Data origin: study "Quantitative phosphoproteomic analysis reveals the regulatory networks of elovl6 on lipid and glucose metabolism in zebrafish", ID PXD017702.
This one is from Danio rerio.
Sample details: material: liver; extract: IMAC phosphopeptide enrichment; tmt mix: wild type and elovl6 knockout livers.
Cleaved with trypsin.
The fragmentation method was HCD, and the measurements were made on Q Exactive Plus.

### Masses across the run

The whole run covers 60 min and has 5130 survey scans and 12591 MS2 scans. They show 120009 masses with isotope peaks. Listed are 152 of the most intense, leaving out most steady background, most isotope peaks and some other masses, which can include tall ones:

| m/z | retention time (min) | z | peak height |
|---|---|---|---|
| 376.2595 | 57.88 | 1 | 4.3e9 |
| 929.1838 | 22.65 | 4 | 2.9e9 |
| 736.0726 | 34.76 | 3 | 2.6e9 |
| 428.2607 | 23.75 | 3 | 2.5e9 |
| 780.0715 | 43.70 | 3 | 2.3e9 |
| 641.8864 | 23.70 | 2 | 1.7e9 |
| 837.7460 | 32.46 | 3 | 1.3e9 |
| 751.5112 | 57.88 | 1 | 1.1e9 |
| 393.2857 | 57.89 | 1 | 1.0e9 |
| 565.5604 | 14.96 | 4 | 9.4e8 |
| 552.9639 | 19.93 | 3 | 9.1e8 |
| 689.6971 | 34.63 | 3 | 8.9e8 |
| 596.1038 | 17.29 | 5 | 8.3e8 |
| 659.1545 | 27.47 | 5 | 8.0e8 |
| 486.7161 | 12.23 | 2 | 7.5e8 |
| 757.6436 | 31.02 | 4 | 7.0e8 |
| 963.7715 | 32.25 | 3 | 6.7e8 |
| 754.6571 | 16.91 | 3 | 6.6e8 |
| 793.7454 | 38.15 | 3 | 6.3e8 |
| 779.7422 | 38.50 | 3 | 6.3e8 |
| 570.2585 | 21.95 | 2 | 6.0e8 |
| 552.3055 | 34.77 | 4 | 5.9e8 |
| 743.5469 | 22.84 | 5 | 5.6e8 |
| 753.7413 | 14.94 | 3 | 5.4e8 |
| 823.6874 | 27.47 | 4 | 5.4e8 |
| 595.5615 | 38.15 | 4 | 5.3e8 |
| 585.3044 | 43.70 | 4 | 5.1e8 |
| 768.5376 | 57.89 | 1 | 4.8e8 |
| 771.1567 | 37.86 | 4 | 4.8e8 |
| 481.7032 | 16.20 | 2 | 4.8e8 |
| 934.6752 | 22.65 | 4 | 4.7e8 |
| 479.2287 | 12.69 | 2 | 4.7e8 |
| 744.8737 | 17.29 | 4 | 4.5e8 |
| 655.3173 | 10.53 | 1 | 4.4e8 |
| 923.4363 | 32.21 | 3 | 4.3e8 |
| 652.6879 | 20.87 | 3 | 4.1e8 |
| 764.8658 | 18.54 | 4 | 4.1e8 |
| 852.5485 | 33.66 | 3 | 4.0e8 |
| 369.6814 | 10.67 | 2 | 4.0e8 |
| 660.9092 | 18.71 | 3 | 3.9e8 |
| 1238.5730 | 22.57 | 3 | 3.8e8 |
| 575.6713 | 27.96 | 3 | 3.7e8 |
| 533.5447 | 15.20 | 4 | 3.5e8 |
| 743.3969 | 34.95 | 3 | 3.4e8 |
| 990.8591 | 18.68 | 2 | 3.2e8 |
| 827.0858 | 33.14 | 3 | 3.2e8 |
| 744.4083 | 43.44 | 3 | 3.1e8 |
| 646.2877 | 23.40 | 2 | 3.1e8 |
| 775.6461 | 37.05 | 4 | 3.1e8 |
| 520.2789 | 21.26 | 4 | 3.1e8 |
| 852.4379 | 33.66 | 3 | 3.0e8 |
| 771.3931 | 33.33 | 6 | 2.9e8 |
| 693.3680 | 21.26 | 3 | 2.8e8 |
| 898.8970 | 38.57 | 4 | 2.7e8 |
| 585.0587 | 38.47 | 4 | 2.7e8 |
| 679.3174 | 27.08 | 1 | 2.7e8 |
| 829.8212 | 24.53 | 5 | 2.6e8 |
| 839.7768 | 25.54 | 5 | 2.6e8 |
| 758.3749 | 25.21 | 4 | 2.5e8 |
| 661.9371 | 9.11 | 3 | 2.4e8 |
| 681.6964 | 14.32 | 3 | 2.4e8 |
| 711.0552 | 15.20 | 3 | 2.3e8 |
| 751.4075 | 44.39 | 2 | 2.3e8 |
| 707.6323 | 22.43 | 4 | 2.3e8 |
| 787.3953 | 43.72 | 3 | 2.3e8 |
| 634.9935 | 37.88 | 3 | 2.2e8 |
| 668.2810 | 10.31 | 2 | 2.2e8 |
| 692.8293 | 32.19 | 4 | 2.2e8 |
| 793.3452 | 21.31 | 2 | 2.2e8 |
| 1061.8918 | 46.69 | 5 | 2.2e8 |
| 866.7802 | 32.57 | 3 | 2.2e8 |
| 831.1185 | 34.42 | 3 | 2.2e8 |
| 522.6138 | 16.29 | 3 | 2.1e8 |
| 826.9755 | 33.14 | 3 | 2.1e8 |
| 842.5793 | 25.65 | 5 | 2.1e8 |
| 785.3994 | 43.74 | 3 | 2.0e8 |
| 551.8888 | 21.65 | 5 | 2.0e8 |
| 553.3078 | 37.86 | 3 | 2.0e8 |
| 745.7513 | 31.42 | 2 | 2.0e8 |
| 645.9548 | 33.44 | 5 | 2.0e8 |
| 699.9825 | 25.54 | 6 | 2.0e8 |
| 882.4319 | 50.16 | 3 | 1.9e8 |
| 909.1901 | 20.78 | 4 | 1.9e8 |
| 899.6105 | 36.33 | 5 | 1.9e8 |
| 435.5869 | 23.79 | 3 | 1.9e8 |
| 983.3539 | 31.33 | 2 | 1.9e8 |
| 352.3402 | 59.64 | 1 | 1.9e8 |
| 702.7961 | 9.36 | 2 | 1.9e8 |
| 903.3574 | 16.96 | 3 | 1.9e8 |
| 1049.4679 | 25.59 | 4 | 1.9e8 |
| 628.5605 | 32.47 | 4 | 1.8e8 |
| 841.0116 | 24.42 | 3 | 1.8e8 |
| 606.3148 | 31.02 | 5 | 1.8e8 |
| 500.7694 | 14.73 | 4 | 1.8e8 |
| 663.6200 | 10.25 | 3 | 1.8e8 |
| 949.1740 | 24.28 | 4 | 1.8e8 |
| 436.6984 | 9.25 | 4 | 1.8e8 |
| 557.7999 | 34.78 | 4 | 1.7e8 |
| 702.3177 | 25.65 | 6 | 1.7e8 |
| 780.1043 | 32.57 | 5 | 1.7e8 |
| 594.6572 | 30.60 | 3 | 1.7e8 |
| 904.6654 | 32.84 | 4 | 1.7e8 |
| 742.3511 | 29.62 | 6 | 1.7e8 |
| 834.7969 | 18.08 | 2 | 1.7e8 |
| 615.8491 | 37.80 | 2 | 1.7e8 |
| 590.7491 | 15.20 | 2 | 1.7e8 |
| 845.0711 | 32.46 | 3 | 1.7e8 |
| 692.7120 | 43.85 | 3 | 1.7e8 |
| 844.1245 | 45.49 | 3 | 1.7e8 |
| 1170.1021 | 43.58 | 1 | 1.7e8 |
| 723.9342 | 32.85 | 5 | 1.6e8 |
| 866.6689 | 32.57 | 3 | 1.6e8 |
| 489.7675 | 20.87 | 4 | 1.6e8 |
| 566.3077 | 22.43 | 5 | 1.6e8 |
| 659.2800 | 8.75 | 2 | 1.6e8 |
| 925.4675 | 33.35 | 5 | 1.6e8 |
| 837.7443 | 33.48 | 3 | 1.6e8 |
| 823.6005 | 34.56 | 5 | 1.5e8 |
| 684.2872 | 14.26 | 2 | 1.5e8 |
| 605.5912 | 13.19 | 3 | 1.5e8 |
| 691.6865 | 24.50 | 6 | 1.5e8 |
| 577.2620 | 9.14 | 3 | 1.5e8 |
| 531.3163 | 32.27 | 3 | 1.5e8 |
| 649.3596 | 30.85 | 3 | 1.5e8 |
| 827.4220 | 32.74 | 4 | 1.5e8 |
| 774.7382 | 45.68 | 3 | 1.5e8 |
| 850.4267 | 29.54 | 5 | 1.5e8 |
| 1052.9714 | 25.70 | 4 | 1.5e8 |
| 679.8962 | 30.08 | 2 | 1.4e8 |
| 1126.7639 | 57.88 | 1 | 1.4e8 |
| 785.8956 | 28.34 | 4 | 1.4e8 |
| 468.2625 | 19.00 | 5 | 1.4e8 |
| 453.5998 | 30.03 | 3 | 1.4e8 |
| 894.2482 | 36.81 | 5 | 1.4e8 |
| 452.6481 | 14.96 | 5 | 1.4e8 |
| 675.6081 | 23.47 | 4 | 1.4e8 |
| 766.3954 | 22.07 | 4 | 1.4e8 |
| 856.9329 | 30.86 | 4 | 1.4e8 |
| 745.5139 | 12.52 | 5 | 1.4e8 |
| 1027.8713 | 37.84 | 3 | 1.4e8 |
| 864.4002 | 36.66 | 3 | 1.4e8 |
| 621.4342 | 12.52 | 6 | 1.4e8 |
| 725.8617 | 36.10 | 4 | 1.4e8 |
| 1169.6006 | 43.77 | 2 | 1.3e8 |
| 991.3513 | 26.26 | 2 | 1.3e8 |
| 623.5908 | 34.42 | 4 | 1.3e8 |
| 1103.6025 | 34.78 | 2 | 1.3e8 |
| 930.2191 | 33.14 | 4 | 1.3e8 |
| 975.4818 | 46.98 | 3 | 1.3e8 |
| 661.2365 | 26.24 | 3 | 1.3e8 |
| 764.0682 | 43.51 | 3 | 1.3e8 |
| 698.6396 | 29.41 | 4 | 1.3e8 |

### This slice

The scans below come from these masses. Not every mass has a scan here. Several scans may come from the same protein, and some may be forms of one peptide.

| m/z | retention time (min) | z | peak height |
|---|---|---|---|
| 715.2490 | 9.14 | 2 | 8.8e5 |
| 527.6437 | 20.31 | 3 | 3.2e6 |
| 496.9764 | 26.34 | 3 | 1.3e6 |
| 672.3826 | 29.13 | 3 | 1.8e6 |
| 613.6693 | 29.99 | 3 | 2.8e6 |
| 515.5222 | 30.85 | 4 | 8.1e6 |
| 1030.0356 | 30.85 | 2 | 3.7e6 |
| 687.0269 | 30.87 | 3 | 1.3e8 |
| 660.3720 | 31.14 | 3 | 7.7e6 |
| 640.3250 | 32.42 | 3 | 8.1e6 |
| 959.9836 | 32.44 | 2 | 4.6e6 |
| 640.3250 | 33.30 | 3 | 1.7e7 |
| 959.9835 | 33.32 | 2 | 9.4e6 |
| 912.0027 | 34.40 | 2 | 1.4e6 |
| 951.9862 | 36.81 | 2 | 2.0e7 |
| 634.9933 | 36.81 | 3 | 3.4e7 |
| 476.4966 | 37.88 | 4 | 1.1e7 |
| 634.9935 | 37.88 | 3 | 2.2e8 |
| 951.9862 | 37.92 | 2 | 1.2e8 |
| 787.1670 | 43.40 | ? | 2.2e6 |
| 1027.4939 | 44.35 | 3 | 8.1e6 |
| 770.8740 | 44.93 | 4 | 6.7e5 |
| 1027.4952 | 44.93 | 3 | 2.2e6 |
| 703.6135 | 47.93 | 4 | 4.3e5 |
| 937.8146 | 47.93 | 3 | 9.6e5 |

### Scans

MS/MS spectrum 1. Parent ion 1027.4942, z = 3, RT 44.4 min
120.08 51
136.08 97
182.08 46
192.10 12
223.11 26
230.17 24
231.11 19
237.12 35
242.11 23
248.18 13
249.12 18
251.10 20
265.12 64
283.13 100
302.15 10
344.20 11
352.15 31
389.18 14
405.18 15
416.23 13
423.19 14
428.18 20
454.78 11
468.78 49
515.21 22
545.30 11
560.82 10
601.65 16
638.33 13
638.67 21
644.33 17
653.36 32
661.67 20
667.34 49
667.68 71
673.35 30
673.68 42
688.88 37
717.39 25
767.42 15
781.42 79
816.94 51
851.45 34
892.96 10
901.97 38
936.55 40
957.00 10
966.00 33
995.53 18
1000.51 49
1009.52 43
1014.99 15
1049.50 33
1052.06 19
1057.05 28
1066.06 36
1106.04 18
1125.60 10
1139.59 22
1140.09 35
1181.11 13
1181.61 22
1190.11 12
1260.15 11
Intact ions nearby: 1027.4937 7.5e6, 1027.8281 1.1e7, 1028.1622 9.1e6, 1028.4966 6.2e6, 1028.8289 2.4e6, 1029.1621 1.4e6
Fragment assignments: 182.08: y1 +Y, 283.13: y2 +T, 416.23: b2 +(+229.16)-GE, 936.55: b4 +YK(+229.16), 468.78: b4 2+, 560.82: b6 2+ +PS, 653.36: b8 2+ +GQ, 688.88: b9 2+ +A, 717.39: b10 2+ +G, 781.42: b11 2+ +Q, 816.94: b12 2+ +A, 1014.99: b15 2+ +S(+79.97)TQ, 265.12: y2-H2O, 428.18: y3-H2O, 515.21: y4-H2O, 851.45: b13-H3PO4 2+, 901.97: b14-H3PO4 2+, 966.00: b15-H3PO4 2+, 1009.52: b16-H3PO4 2+, 1049.50: b16-H2O 2+, 1066.06: b17-H3PO4 2+, 1106.04: b17-H2O 2+, 1139.59: b18-H3PO4 2+, 1190.11: b19-H3PO4 2+, 223.11: internal SY-CO, 231.11: internal FT-H2O, 242.11: internal PSG, 249.12: internal FT, 251.10: internal SY, 352.15: internal SYT, 423.19: internal TASY, 120.08: F immonium, 136.08: Y immonium, 230.17: intact tag, 1140.09: b18-H3PO4 2+ isotope
Suggested sequence: (+229.16)-GEYK(+229.16)PSGQAGQAS(+79.97)TQSLFTASYTY
Assignment confidence: 0.95
Other possibilities: (+229.16)-GEYK(+229.16)PSGQAGQAST(+79.97)QSLFTASYTY (prob. 0.05)
Same sequence; the site is what is uncertain.
From: Fructose-bisphosphate aldolase B (aldob, Q8JH71)

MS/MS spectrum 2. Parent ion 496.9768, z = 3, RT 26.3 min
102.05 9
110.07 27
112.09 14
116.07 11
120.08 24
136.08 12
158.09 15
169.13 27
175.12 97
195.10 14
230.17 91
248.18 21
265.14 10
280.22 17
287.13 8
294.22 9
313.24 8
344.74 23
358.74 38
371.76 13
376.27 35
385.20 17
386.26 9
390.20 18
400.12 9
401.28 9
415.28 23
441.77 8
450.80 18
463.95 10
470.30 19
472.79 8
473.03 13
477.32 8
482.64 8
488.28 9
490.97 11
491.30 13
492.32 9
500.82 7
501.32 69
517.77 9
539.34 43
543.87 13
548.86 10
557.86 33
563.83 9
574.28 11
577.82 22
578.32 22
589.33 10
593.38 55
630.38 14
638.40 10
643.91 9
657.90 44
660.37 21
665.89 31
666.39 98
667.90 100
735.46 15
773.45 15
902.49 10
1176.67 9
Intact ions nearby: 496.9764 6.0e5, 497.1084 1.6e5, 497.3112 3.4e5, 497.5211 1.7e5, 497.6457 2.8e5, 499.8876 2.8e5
Fragment assignments: 175.12: y1 +R, 488.28: y4 +IAE, 589.33: y5 +T, 660.37: y6 +A, 773.45: y7 +L, 902.49: y8 +E, 294.22: b1 2+ +(+229.16)-K(+229.16), 358.74: b2 2+ +E, 415.28: b3 2+ +L, 450.80: b4 2+ +A, 501.32: b5 2+ +T, 557.86: b6 2+ +I, 593.38: b7 2+ +A, 657.90: b8 2+ +E, 158.09: y1-NH3, 287.13: y2-NH3, 492.32: b5-H2O 2+, 548.86: b6-H2O 2+, 490.97: prec-H2O 3+, 102.05: E immonium, 112.09: R-NH3 immonium, 230.17: intact tag, 491.30: prec-H2O 3+ isotope
Suggested sequence: (+229.16)-K(+229.16)ELATIAER
Assignment confidence: 0.99
From: Fructose-bisphosphate aldolase B (aldob, Q8JH71)

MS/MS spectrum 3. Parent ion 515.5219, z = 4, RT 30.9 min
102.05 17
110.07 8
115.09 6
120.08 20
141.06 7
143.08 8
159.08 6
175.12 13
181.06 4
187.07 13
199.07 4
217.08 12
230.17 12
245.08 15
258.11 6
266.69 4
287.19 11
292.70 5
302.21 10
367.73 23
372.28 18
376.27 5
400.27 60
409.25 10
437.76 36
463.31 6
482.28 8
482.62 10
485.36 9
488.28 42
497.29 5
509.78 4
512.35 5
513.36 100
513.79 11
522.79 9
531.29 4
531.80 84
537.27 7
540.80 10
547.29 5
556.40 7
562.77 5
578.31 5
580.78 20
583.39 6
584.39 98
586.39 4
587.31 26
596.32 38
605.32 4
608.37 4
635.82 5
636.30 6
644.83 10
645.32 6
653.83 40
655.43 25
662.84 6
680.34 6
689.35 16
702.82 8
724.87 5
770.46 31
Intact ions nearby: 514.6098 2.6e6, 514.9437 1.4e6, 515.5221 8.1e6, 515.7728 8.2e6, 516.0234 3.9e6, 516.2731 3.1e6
Fragment assignments: 175.12: y1 +R, 266.69: y2 2+ +K(+229.16), 302.21: y3 2+ +A, 367.73: y4 2+ +M, 537.27: y7 2+ +TGT(+79.97), 580.78: y8 2+ +S, 702.82: y10 2+ +DE, 287.19: b1 +(+229.16)-G, 400.27: b2 +I, 513.36: b3 +L, 584.39: b4 +A, 655.43: b5 +A, 770.46: b6 +D, 586.39: y3-NH3, 409.25: y5-H3PO4 2+, 437.76: y6-H3PO4 2+, 488.28: y7-H3PO4 2+, 531.80: y8-H3PO4 2+, 596.32: y9-H3PO4 2+, 636.30: y9-H2O 2+, 653.83: y10-H3PO4 2+, 689.35: y11-H3PO4 2+, 724.87: y12-H3PO4 2+, 372.28: a2, 485.36: a3, 556.40: a4, 115.09: internal AA-CO, 141.06: internal TG-H2O, 143.08: internal AA, 159.08: internal TG, 187.07: internal AD, 199.07: internal ES-H2O, 217.08: internal ES, 245.08: internal DE, 258.11: internal AAD, 102.05: E immonium, 230.17: intact tag
Suggested sequence: (+229.16)-GILAADESTGT(+79.97)MAK(+229.16)R
Assignment confidence: 0.98
From: Fructose-bisphosphate aldolase B (aldob, Q8JH71)

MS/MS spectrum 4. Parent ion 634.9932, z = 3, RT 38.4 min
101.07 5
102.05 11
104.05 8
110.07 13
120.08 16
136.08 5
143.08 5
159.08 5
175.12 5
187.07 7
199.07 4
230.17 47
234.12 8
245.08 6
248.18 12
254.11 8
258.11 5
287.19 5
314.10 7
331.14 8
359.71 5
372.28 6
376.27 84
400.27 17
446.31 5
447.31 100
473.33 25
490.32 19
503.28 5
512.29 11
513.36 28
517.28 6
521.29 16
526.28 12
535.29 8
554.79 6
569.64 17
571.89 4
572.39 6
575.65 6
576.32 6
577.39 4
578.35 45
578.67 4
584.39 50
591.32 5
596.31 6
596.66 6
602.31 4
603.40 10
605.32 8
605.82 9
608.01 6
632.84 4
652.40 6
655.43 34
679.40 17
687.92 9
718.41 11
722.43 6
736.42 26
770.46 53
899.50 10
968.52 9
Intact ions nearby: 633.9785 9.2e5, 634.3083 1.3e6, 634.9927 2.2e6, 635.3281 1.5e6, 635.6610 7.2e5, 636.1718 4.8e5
Relative to scan 3, this peptide measures about 156.10 Da lighter. The peaks in common include that scan's b1, b2, b3, b4, b5 and b6.
Fragment assignments: 376.27: y1 +K(+229.16), 447.31: y2 +A, 578.35: y3 +M, 679.40: y4 +T, 736.42: y5 +G, 287.19: b1 +(+229.16)-G, 400.27: b2 +I, 513.36: b3 +L, 584.39: b4 +A, 655.43: b5 +A, 770.46: b6 +D, 899.50: b7 +E, 718.41: y5-H2O, 359.71: y5-H2O 2+, 968.52: b8-H3PO4, 372.28: a2, 143.08: internal AA, 159.08: internal TG, 187.07: internal AD, 245.08: internal DE, 258.11: internal AAD, 102.05: E immonium, 104.05: M immonium, 230.17: intact tag
Suggested sequence: (+229.16)-GILAADES(+79.97)TGTMAK(+229.16)
Assignment confidence: 0.90
Other possibilities: (+229.16)-GILAADEST(+79.97)GTMAK(+229.16) (prob. 0.10)
Same sequence; the site is what is uncertain.
From: Fructose-bisphosphate aldolase B (aldob, Q8JH71)

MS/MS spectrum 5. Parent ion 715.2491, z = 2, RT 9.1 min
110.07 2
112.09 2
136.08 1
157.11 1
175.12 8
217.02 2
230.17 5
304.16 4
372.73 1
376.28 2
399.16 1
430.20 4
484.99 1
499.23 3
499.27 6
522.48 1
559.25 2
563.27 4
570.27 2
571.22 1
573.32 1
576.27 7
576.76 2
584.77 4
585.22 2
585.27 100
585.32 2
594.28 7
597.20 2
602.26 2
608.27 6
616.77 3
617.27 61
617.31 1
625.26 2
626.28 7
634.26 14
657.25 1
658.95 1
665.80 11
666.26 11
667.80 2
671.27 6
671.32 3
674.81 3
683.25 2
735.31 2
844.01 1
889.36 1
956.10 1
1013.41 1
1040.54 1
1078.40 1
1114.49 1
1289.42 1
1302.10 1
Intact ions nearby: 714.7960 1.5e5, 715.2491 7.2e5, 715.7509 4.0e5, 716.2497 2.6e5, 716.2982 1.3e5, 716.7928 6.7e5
Fragment assignments: 175.12: y1 +R, 304.16: y2 +E, 563.27: b3 +(+229.16)-M(+15.99)AD, 735.31: b5 +GD, 157.11: y1-H2O, 430.20: y4-H3PO4, 597.20: y5-H3PO4, 499.27: b3-CH4SO, 671.32: b5-CH4SO, 666.26: prec-H3PO4 2+, 683.25: prec-CH4SO 2+, 112.09: R-NH3 immonium, 230.17: intact tag
Suggested sequence: (+229.16)-M(+15.99)ADGDS(+79.97)GS(+79.97)ER
Assignment confidence: 0.90
From: Transcriptional regulator protein Pur-beta (purb, Q6PHK6)

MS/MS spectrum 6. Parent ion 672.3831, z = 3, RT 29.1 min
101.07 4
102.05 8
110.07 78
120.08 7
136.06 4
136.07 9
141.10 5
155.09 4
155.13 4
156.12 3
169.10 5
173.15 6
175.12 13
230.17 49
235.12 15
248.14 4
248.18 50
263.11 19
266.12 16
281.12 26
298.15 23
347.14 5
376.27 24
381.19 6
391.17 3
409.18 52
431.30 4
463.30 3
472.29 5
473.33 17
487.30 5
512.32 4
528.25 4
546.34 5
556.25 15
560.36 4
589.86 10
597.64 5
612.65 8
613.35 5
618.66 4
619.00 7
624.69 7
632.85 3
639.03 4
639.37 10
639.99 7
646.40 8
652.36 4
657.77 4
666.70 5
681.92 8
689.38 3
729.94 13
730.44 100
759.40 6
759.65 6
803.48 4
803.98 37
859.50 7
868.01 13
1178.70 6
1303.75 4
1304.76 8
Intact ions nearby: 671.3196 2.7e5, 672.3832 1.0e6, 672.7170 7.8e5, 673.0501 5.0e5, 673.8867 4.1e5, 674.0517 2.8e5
Fragment assignments: 376.27: y1 +K(+229.16), 431.30: y3 2+ +QK(+229.16), 546.34: y5 2+ +TE, 1178.70: y6 +S, 589.86: y6 2+, 646.40: y7 2+ +L, 681.92: y8 2+ +A, 730.44: y9 2+ +P, 803.98: y10 2+ +F, 868.01: y11 2+ +Q, 624.69: y12 3+ +H, 281.12: b2 +(+42.01)-TH, 409.18: b3 +Q, 556.25: b4 +F, 487.30: y4-NH3 2+, 859.50: y11-NH3 2+, 263.11: b2-H2O, 391.17: b3-H2O, 381.19: a3, 528.25: a4, 666.70: prec-NH3 3+, 141.10: internal PA-CO, 169.10: internal PA, 266.12: internal HQ, 101.07: Q immonium, 102.05: E immonium, 110.07: H immonium, 120.08: F immonium, 230.17: intact tag
Suggested sequence: (+42.01)-THQFPALSTEQK(+229.16)K(+229.16)
Assignment confidence: 0.99
From: Fructose-bisphosphate aldolase B (aldob, Q8JH71)

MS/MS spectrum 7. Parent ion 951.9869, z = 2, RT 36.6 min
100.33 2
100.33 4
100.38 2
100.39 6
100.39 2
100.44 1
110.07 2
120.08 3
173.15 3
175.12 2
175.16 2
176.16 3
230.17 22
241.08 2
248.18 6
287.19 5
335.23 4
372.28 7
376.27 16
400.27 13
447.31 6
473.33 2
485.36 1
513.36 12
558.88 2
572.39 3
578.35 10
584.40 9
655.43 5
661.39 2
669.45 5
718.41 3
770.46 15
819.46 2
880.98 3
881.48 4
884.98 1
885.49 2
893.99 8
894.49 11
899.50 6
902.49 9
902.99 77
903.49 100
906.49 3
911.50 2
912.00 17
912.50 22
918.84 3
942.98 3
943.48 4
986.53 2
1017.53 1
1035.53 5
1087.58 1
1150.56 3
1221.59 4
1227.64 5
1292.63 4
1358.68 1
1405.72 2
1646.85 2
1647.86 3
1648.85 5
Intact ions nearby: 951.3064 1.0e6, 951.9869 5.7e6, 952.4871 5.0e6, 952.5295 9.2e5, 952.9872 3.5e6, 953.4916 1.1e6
The same neutral mass as scan 4, in a different charge state, but 2 min earlier. A modification may sit on another residue here, which would move the fragments between the two sites. The peaks in common include scan 4's b3, b4, b5, b6, b7, y1, y2 and y3.
Fragment assignments: 376.27: y1 +K(+229.16), 447.31: y2 +A, 578.35: y3 +M, 287.19: b1 +(+229.16)-G, 400.27: b2 +I, 513.36: b3 +L, 584.40: b4 +A, 655.43: b5 +A, 770.46: b6 +D, 899.50: b7 +E, 986.53: b8 +S, 1087.58: b9 +T, 661.39: y4-H3PO4, 718.41: y5-H3PO4, 819.46: y6-H3PO4, 906.49: y7-H3PO4, 1035.53: y8-H3PO4, 1150.56: y9-H3PO4, 1221.59: y10-H3PO4, 1292.63: y11-H3PO4, 1405.72: y12-H3PO4, 881.48: b7-H2O, 1227.64: b11-H3PO4, 1358.68: b12-H3PO4, 372.28: a2, 485.36: a3, 902.99: prec-H3PO4 2+, 942.98: prec-H2O 2+, 943.48: prec-NH3 2+, 230.17: intact tag, 903.49: prec-H3PO4 2+ isotope
Suggested sequence: (+229.16)-GILAADESTGT(+79.97)MAK(+229.16)
Assignment confidence: 0.98
From: Fructose-bisphosphate aldolase B (aldob, Q8JH71)

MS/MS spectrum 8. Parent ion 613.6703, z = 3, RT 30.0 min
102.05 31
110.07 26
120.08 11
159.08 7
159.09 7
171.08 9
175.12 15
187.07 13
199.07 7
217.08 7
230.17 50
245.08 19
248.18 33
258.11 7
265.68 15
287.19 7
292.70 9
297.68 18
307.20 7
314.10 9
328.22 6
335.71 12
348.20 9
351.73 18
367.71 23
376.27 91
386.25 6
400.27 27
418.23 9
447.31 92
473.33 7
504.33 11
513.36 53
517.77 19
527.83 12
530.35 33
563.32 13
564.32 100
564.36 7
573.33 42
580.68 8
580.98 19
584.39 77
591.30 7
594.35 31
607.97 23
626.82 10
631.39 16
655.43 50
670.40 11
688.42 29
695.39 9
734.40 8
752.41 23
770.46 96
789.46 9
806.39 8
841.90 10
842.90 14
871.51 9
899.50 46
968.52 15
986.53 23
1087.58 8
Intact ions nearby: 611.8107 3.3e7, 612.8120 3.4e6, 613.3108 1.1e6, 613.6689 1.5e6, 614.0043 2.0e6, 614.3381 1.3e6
Compared with scan 4, the neutral mass is about 63.97 Da lighter. Shared peaks include that scan's b2, b3, b4, b5, b6, b7, y1 and y2.
Fragment assignments: 376.27: y1 +K(+229.16), 447.31: y2 +A, 594.35: y3 +M(+15.99), 297.68: y3 2+, 695.39: y4 +T, 348.20: y4 2+, 752.41: y5 +G, 287.19: b1 +(+229.16)-G, 400.27: b2 +I, 513.36: b3 +L, 584.39: b4 +A, 655.43: b5 +A, 770.46: b6 +D, 899.50: b7 +E, 986.53: b8 +S, 1087.58: b9 +T, 530.35: y3-CH4SO, 265.68: y3-CH4SO 2+, 631.39: y4-CH4SO, 688.42: y5-CH4SO, 734.40: y5-H2O, 367.71: y5-H2O 2+, 789.46: y6-CH4SO, 418.23: y6-H2O 2+, 968.52: b8-H2O, 871.51: a7, 159.08: internal TG, 187.07: internal AD, 199.07: internal ES-H2O, 217.08: internal ES, 245.08: internal DE, 258.11: internal AAD, 102.05: E immonium, 230.17: intact tag
Suggested sequence: (+229.16)-GILAADESTGTM(+15.99)AK(+229.16)
Assignment confidence: 0.99
From: Fructose-bisphosphate aldolase B (aldob, Q8JH71)

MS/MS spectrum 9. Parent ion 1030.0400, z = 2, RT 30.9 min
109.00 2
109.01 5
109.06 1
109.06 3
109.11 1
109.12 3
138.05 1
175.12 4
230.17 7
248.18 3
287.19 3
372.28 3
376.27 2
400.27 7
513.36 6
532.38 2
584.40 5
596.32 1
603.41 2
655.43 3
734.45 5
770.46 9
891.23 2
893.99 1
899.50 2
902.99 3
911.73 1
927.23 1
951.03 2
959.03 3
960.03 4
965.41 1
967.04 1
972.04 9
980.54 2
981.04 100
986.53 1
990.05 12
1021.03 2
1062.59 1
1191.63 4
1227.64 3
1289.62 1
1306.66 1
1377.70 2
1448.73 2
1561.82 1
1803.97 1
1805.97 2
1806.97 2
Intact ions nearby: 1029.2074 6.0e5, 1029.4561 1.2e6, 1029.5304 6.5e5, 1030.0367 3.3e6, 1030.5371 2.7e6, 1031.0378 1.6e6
Same neutral mass as scan 3, at another charge and at about the same time. A modification may sit on another residue here, which would move the fragments between the two sites. Recurring here: that scan's b1, b2, b3, b4, b5, b6 and y1.
Fragment assignments: 175.12: y1 +R, 532.38: y2 +K(+229.16), 603.41: y3 +A, 734.45: y4 +M, 1289.62: y9, 287.19: b1 +(+229.16)-G, 400.27: b2 +I, 513.36: b3 +L, 584.40: b4 +A, 655.43: b5 +A, 770.46: b6 +D, 899.50: b7 +E, 986.53: b8 +S, 1062.59: y8-H3PO4, 1191.63: y9-H3PO4, 596.32: y9-H3PO4 2+, 1306.66: y10-H3PO4, 1377.70: y11-H3PO4, 1448.73: y12-H3PO4, 1561.82: y13-H3PO4, 1227.64: b11-H3PO4, 893.99: b14-H3PO4 2+, 372.28: a2, 981.04: prec-H3PO4 2+, 1021.03: prec-H2O 2+, 230.17: intact tag
Suggested sequence: (+229.16)-GILAADEST(+79.97)GTMAK(+229.16)R
Assignment confidence: 0.55
Other possibilities: (+229.16)-GILAADESTGT(+79.97)MAK(+229.16)R (prob. 0.40); (+229.16)-GILAADES(+79.97)TGTMAK(+229.16)R (prob. 0.05)
Same sequence; the site is what is uncertain.
From: Fructose-bisphosphate aldolase B (aldob, Q8JH71)

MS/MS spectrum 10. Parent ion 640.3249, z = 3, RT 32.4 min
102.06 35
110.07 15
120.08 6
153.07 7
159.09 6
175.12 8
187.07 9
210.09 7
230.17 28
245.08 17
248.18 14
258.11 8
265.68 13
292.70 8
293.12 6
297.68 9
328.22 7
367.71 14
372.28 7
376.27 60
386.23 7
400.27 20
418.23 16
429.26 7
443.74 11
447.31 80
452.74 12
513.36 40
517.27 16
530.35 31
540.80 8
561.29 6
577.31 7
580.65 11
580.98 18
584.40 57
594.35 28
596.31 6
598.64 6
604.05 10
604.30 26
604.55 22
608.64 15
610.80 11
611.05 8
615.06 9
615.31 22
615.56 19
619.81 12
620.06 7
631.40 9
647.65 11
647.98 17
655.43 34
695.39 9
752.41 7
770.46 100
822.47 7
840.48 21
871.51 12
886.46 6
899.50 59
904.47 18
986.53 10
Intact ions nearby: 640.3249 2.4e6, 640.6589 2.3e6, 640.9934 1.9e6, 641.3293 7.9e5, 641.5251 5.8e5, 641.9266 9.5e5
Against scan 7, the neutral mass is about 15.99 Da heavier. The peaks in common include that scan's b3, b4, b5, b6, b7, b8, y1 and y2. Shifted by that mass: scan 7's y3 to 594.35.
Fragment assignments: 376.27: y1 +K(+229.16), 447.31: y2 +A, 594.35: y3 +M(+15.99), 297.68: y3 2+, 695.39: y4 +T, 752.41: y5 +G, 400.27: b2 +(+229.16)-GI, 513.36: b3 +L, 584.40: b4 +A, 655.43: b5 +A, 770.46: b6 +D, 899.50: b7 +E, 986.53: b8 +S, 530.35: y3-CH4SO, 265.68: y3-CH4SO 2+, 631.40: y4-CH4SO, 367.71: y5-H2O 2+, 418.23: y6-H3PO4 2+, 372.28: a2, 871.51: a7, 187.07: internal AD, 245.08: internal DE, 258.11: internal AAD, 102.06: E immonium, 230.17: intact tag
Suggested sequence: (+229.16)-GILAADEST(+79.97)GTM(+15.99)AK(+229.16)
Assignment confidence: 0.95
From: Fructose-bisphosphate aldolase B (aldob, Q8JH71)

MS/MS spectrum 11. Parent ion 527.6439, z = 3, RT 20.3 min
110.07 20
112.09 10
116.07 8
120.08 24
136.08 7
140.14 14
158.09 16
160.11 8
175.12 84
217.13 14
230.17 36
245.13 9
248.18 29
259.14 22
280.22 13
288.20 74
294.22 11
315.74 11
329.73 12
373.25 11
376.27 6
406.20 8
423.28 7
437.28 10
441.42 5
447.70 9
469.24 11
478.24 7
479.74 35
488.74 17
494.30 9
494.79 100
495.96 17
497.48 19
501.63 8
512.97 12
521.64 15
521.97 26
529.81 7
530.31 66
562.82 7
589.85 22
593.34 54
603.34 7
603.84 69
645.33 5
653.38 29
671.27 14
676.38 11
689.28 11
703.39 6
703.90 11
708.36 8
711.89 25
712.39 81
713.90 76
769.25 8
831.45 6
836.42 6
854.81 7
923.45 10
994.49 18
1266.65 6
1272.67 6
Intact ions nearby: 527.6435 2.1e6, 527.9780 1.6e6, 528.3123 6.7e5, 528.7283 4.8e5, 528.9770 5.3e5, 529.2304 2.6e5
Fragment assignments: 175.12: y1 +R, 593.34: y5, 708.36: y6 +D, 836.42: y7 +Q, 923.45: y8 +S, 994.49: y9 +A, 294.22: b1 2+ +(+229.16)-K(+229.16), 329.73: b2 2+ +A, 373.25: b3 2+ +S, 437.28: b4 2+ +Q, 494.79: b5 2+ +D, 530.31: b6 2+ +A, 603.84: b7 2+ +F, 653.38: b8 2+ +V, 703.90: b9 2+ +T, 158.09: y1-NH3, 259.14: y2-NH3, 488.74: y9-H2O 2+, 521.64: prec-H2O 3+, 521.97: prec-NH3 3+, 112.09: R-NH3 immonium, 120.08: F immonium, 230.17: intact tag
Suggested sequence: (+229.16)-K(+229.16)ASQDAFVTR
Assignment confidence: 0.99
From: Fructose-bisphosphate aldolase B (aldob, Q8JH71)

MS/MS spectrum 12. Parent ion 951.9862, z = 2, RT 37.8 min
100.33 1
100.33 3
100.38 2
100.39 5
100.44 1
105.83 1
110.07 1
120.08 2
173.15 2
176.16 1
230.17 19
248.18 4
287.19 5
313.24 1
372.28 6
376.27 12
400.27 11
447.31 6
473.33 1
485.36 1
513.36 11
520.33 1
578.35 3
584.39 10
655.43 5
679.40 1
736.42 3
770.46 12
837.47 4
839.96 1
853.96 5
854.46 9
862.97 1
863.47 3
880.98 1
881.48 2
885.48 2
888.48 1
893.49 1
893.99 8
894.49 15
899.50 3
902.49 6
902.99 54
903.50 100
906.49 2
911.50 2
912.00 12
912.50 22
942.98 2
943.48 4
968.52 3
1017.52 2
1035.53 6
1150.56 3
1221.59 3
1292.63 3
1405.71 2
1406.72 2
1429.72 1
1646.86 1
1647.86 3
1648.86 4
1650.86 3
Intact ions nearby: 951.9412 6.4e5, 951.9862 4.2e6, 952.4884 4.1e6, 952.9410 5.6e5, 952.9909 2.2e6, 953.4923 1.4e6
The same neutral mass as scan 4, in a different charge state. Shared peaks include that scan's b5, b6, b7, y1, y2, y3, y4 and y5.
Fragment assignments: 376.27: y1 +K(+229.16), 447.31: y2 +A, 578.35: y3 +M, 679.40: y4 +T, 736.42: y5 +G, 837.47: y6 +T, 287.19: b1 +(+229.16)-G, 400.27: b2 +I, 513.36: b3 +L, 584.39: b4 +A, 655.43: b5 +A, 770.46: b6 +D, 899.50: b7 +E, 906.49: y7-H3PO4, 1035.53: y8-H3PO4, 1150.56: y9-H3PO4, 1221.59: y10-H3PO4, 1292.63: y11-H3PO4, 1405.71: y12-H3PO4, 881.48: b7-H2O, 968.52: b8-H3PO4, 1429.72: b13-H3PO4, 372.28: a2, 485.36: a3, 902.99: prec-H3PO4 2+, 942.98: prec-H2O 2+, 230.17: intact tag, 903.50: prec-H3PO4 2+ isotope, 943.48: prec-H2O 2+ isotope, 1406.72: y12-H3PO4 isotope
Suggested sequence: (+229.16)-GILAADES(+79.97)TGTMAK(+229.16)
Assignment confidence: 0.99
From: Fructose-bisphosphate aldolase B (aldob, Q8JH71)

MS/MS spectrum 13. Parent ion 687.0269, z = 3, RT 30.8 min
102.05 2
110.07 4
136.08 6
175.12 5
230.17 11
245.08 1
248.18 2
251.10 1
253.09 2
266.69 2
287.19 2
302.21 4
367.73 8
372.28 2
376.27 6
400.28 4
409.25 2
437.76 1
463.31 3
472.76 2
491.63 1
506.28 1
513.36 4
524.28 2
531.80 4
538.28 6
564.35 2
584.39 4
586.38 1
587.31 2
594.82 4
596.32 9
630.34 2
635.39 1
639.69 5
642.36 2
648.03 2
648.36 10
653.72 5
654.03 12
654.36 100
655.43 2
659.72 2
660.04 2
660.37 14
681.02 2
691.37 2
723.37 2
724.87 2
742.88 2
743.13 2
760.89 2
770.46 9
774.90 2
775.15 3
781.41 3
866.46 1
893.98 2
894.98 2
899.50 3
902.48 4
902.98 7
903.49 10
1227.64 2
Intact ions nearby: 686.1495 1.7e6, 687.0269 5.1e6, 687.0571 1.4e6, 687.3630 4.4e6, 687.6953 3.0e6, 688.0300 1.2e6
The same neutral mass as scan 3, at another charge and at about the same time. The peaks in common include that scan's b3, b4, b5, b6, y1, y2 2+, y3 2+ and y4 2+.
Fragment assignments: 175.12: y1 +R, 266.69: y2 2+ +K(+229.16), 302.21: y3 2+ +A, 367.73: y4 2+ +M, 287.19: b1 +(+229.16)-G, 400.28: b2 +I, 513.36: b3 +L, 584.39: b4 +A, 655.43: b5 +A, 770.46: b6 +D, 899.50: b7 +E, 586.38: y3-NH3, 409.25: y5-H3PO4 2+, 437.76: y6-H3PO4 2+, 531.80: y8-H3PO4 2+, 596.32: y9-H3PO4 2+, 724.87: y12-H3PO4 2+, 781.41: y13-H3PO4 2+, 1227.64: b11-H3PO4, 372.28: a2, 654.36: prec-H3PO4 3+, 681.02: prec-H2O 3+, 245.08: internal DE, 102.05: E immonium, 230.17: intact tag
Suggested sequence: (+229.16)-GILAADESTGT(+79.97)MAK(+229.16)R
Assignment confidence: 0.90
From: Fructose-bisphosphate aldolase B (aldob, Q8JH71)

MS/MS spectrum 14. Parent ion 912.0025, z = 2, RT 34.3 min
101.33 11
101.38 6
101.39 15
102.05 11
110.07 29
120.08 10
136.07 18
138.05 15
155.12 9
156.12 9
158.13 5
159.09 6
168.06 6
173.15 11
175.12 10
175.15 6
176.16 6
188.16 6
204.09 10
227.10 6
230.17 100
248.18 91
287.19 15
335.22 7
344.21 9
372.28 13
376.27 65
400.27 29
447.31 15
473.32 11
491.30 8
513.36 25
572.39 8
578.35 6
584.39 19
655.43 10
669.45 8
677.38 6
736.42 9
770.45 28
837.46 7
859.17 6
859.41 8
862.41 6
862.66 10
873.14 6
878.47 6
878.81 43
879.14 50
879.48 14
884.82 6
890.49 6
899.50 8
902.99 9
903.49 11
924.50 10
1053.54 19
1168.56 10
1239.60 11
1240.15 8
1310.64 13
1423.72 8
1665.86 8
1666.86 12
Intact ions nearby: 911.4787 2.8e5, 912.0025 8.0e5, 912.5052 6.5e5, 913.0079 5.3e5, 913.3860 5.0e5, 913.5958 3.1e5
Relative to scan 8, this peptide measures about 16.00 Da lighter. Recurring here: scan 8's b2, b3, b4, b5, b6, b7, y1 and y2. Shifted by that mass: scan 8's y3 to 578.35, y5 to 736.42.
Fragment assignments: 376.27: y1 +K(+229.16), 447.31: y2 +A, 578.35: y3 +M, 736.42: y5 +GT, 837.46: y6 +T, 924.50: y7 +S, 1053.54: y8 +E, 1168.56: y9 +D, 1239.60: y10 +A, 1310.64: y11 +A, 1423.72: y12 +L, 287.19: b1 +(+229.16)-G, 400.27: b2 +I, 513.36: b3 +L, 584.39: b4 +A, 655.43: b5 +A, 770.45: b6 +D, 899.50: b7 +E, 372.28: a2, 902.99: prec-H2O 2+, 102.05: E immonium, 230.17: intact tag, 903.49: prec-H2O 2+ isotope
Suggested sequence: (+229.16)-GILAADESTGTMAK(+229.16)
Assignment confidence: 0.99
From: Fructose-bisphosphate aldolase B (aldob, Q8JH71)

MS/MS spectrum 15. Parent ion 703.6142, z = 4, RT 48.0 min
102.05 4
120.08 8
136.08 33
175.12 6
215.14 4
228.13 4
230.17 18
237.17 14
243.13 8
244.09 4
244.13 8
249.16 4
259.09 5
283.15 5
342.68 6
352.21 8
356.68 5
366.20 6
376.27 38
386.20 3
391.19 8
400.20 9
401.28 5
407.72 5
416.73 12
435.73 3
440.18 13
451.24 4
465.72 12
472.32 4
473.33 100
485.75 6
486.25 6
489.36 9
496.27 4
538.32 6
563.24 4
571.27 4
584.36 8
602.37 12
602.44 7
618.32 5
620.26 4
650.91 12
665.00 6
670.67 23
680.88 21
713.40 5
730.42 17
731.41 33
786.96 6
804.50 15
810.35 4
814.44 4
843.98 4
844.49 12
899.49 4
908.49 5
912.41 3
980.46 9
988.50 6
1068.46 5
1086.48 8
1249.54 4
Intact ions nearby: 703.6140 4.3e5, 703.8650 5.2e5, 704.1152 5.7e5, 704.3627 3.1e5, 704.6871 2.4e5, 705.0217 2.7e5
Fragment assignments: 175.12: y1 +R, 401.28: y3 +LL, 538.32: y7 2+, 680.88: y10 2+ +GLD, 730.42: y11 2+ +V, 786.96: y12 2+ +L, 843.98: y13 2+ +N, 908.49: y14 2+ +E, 496.27: b2 +(+229.16)-EH, 563.24: b7 2+, 620.26: b8 2+ +N, 899.49: y14-H2O 2+, 283.15: b3-H3PO4 2+, 356.68: b4-H3PO4 2+, 400.20: b5-H3PO4 2+, 440.18: b5-H2O 2+, 571.27: b8-H3PO4 2+, 102.05: E immonium, 120.08: F immonium, 230.17: intact tag
Suggested sequence: (+229.16)-EHS(+79.97)FSVENLVGLDK(+229.16)DSDLLR
Assignment confidence: 0.98
From: Uncharacterized protein si:ch211-152p11.4 (si:ch211-152p11.4, A0AC58I0W3)

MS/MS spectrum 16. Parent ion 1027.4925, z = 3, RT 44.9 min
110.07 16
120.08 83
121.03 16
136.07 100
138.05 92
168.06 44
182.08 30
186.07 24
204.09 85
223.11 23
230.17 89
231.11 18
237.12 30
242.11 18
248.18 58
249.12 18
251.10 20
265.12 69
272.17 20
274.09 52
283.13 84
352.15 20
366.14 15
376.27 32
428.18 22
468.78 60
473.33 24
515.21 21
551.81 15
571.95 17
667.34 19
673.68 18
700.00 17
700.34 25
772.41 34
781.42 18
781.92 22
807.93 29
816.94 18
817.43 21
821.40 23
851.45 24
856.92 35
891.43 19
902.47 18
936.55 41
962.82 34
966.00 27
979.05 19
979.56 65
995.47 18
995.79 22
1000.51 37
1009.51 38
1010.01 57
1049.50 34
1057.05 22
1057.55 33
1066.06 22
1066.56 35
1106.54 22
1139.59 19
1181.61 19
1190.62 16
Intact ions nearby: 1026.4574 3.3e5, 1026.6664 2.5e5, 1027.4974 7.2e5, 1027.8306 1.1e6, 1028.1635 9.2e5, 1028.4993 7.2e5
The same precursor as scan 1. A modification may sit on another residue here, which would move the fragments between the two sites. The peaks in common include that scan's b4, b4 2+, y1 and y2.
Fragment assignments: 182.08: y1 +Y, 283.13: y2 +T, 936.55: b4, 468.78: b4 2+, 821.40: b11 2+, 856.92: b12 2+ +A, 265.12: y2-H2O, 428.18: y3-H2O, 515.21: y4-H2O, 551.81: b6-H3PO4 2+, 772.41: b11-H3PO4 2+, 807.93: b12-H3PO4 2+, 851.45: b13-H3PO4 2+, 891.43: b13-H2O 2+, 966.00: b15-H3PO4 2+, 1009.51: b16-H3PO4 2+, 1049.50: b16-H2O 2+, 1066.06: b17-H3PO4 2+, 1106.54: b17-NH3 2+, 1139.59: b18-H3PO4 2+, 352.15: internal SYT, 120.08: F immonium, 136.07: Y immonium, 230.17: intact tag, 1010.01: b16-H3PO4 2+ isotope, 1066.56: b17-H3PO4 2+ isotope
Suggested sequence: (+229.16)-GEYK(+229.16)PS(+79.97)GQAGQASTQSLFTASYTY
Assignment confidence: 0.90
From: Fructose-bisphosphate aldolase B (aldob, Q8JH71)

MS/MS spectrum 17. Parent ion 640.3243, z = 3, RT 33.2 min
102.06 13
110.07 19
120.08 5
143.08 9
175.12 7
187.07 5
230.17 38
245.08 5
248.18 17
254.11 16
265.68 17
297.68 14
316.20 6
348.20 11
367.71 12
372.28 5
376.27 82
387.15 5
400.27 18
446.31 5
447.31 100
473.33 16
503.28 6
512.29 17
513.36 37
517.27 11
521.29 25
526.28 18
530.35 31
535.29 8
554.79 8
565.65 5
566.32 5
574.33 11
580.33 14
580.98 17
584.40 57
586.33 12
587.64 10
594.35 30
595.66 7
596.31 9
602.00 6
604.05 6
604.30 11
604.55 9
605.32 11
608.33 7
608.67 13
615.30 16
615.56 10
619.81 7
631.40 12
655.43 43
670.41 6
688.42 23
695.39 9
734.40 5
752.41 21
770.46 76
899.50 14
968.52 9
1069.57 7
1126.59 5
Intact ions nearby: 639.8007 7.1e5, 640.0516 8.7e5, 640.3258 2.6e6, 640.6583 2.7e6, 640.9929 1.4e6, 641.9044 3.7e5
The same precursor as scan 10. A modification may sit on another residue here, which would move the fragments between the two sites. Shared peaks include scan 10's b6, b7, y1, y2, y3, y3 2+, y4 and y5.
Fragment assignments: 376.27: y1 +K(+229.16), 447.31: y2 +A, 594.35: y3 +M(+15.99), 297.68: y3 2+, 695.39: y4 +T, 348.20: y4 2+, 752.41: y5 +G, 400.27: b2 +(+229.16)-GI, 513.36: b3 +L, 584.40: b4 +A, 655.43: b5 +A, 770.46: b6 +D, 899.50: b7 +E, 530.35: y3-CH4SO, 265.68: y3-CH4SO 2+, 631.40: y4-CH4SO, 316.20: y4-CH4SO 2+, 688.42: y5-CH4SO, 734.40: y5-H2O, 367.71: y5-H2O 2+, 968.52: b8-H3PO4, 1069.57: b9-H3PO4, 1126.59: b10-H3PO4, 372.28: a2, 143.08: internal AA, 187.07: internal AD, 245.08: internal DE, 387.15: internal AADE, 102.06: E immonium, 230.17: intact tag
Suggested sequence: (+229.16)-GILAADES(+79.97)TGTM(+15.99)AK(+229.16)
Assignment confidence: 0.90
Other possibilities: (+229.16)-GILAADEST(+79.97)GTM(+15.99)AK(+229.16) (prob. 0.10)
Same sequence; the site is what is uncertain.
From: Fructose-bisphosphate aldolase B (aldob, Q8JH71)

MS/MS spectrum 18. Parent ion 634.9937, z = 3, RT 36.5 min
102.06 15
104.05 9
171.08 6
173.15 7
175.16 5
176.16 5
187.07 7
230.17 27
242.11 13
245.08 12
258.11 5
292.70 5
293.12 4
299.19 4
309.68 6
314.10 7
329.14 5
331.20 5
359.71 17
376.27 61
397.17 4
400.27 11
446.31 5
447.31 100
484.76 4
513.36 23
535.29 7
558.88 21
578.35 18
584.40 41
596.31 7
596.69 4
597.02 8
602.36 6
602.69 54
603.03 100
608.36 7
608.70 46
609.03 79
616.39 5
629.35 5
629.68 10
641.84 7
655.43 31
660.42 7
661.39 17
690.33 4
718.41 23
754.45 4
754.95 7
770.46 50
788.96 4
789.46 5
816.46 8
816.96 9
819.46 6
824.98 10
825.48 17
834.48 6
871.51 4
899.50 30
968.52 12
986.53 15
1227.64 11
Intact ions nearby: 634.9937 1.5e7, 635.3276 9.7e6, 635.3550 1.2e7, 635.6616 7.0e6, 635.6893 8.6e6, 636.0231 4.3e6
The same neutral mass as scan 7, at another charge and at about the same time. Recurring here: scan 7's b4, b5, b6, b7, b8, y1, y2 and y3.
Fragment assignments: 376.27: y1 +K(+229.16), 447.31: y2 +A, 578.35: y3 +M, 400.27: b2 +(+229.16)-GI, 513.36: b3 +L, 584.40: b4 +A, 655.43: b5 +A, 770.46: b6 +D, 899.50: b7 +E, 986.53: b8 +S, 661.39: y4-H3PO4, 331.20: y4-H3PO4 2+, 718.41: y5-H3PO4, 359.71: y5-H3PO4 2+, 819.46: y6-H3PO4, 968.52: b8-H2O, 1227.64: b11-H3PO4, 187.07: internal AD, 245.08: internal DE, 258.11: internal AAD, 102.06: E immonium, 104.05: M immonium, 230.17: intact tag
Suggested sequence: (+229.16)-GILAADESTGT(+79.97)MAK(+229.16)
Assignment confidence: 0.98
From: Fructose-bisphosphate aldolase B (aldob, Q8JH71)

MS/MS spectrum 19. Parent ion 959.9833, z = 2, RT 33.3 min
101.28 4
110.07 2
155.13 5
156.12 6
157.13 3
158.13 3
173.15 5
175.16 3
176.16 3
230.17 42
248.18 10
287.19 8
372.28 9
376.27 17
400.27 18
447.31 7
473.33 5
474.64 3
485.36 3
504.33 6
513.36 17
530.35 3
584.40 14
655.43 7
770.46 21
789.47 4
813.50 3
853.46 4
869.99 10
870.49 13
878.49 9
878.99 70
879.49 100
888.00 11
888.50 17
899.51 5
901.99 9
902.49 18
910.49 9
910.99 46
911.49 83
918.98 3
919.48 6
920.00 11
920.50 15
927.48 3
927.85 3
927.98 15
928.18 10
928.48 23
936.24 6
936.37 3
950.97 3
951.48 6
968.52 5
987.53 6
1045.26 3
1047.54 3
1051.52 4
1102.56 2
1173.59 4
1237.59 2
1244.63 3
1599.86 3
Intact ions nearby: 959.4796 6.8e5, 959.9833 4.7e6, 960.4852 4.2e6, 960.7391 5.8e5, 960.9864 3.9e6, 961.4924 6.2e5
Same neutral mass as scan 10, in a different charge state. A modification may sit on another residue here, which would move the fragments between the two sites. Recurring here: that scan's b2, b3, b4, b5, b6, b7, y1 and y2.
Fragment assignments: 376.27: y1 +K(+229.16), 447.31: y2 +A, 853.46: y6, 287.19: b1 +(+229.16)-G, 400.27: b2 +I, 513.36: b3 +L, 584.40: b4 +A, 655.43: b5 +A, 770.46: b6 +D, 899.51: b7 +E, 530.35: y3-CH4SO, 789.47: y6-CH4SO, 1051.52: y8-H3PO4, 1237.59: y10-H3PO4, 968.52: b8-H3PO4, 372.28: a2, 485.36: a3, 910.99: prec-H3PO4 2+, 927.98: prec-CH4SO 2+, 950.97: prec-H2O 2+, 951.48: prec-NH3 2+, 230.17: intact tag, 911.49: prec-H3PO4 2+ isotope, 928.48: prec-CH4SO 2+ isotope
Suggested sequence: (+229.16)-GILAADES(+79.97)TGTM(+15.99)AK(+229.16)
Assignment confidence: 0.95
From: Fructose-bisphosphate aldolase B (aldob, Q8JH71)

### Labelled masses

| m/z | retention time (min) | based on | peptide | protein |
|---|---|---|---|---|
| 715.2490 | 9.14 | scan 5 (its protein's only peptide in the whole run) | (+229.16)-M(+15.99)ADGDS(+79.97)GS(+79.97)ER | purb (rests on one peptide) |
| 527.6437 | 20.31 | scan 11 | (+229.16)-K(+229.16)ASQDAFVTR | aldob |
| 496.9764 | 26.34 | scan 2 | (+229.16)-K(+229.16)ELATIAER | aldob |
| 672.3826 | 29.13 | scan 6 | (+42.01)-THQFPALSTEQK(+229.16)K(+229.16) | aldob |
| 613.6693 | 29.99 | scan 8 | (+229.16)-GILAADESTGTM(+15.99)AK(+229.16) | aldob |
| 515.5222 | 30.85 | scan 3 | (+229.16)-GILAADESTGT(+79.97)MAK(+229.16)R | aldob |
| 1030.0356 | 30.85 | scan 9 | (+229.16)-GILAADEST(+79.97)GTMAK(+229.16)R (site uncertain) | aldob |
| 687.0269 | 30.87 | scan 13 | (+229.16)-GILAADESTGT(+79.97)MAK(+229.16)R | aldob |
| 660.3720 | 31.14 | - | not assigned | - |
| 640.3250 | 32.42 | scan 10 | (+229.16)-GILAADEST(+79.97)GTM(+15.99)AK(+229.16) | aldob |
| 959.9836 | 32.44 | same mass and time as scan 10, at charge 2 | (+229.16)-GILAADEST(+79.97)GTM(+15.99)AK(+229.16) | aldob |
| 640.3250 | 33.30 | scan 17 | (+229.16)-GILAADES(+79.97)TGTM(+15.99)AK(+229.16) (site uncertain) | aldob |
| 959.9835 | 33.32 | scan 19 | (+229.16)-GILAADES(+79.97)TGTM(+15.99)AK(+229.16) | aldob |
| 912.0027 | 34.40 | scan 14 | (+229.16)-GILAADESTGTMAK(+229.16) | aldob |
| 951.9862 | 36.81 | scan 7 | (+229.16)-GILAADESTGT(+79.97)MAK(+229.16) | aldob |
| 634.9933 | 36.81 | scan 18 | (+229.16)-GILAADESTGT(+79.97)MAK(+229.16) | aldob |
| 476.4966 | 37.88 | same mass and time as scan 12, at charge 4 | (+229.16)-GILAADES(+79.97)TGTMAK(+229.16) | aldob |
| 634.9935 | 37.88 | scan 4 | (+229.16)-GILAADES(+79.97)TGTMAK(+229.16) (site uncertain) | aldob |
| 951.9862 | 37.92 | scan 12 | (+229.16)-GILAADES(+79.97)TGTMAK(+229.16) | aldob |
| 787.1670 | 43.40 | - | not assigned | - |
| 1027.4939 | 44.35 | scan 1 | (+229.16)-GEYK(+229.16)PSGQAGQAS(+79.97)TQSLFTASYTY (site uncertain) | aldob |
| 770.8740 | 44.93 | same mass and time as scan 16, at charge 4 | (+229.16)-GEYK(+229.16)PS(+79.97)GQAGQASTQSLFTASYTY | aldob |
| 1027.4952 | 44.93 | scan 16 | (+229.16)-GEYK(+229.16)PS(+79.97)GQAGQASTQSLFTASYTY | aldob |
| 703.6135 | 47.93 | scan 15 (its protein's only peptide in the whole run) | (+229.16)-EHS(+79.97)FSVENLVGLDK(+229.16)DSDLLR | si:ch211-152p11.4 (rests on one peptide) |
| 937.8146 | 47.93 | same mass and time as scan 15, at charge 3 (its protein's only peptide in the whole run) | (+229.16)-EHS(+79.97)FSVENLVGLDK(+229.16)DSDLLR | si:ch211-152p11.4 (rests on one peptide) |

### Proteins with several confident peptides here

- Scans 1, 2, 3, 4, 6, 7, 8, 9, 10, 11, 12, 13, 14, 16, 17, 18 and 19: 6 peptides of Fructose-bisphosphate aldolase B (aldob, Q8JH71). These scans cover residues 2-22, 29-43, 322-331 and 341-364 of its 364 residues.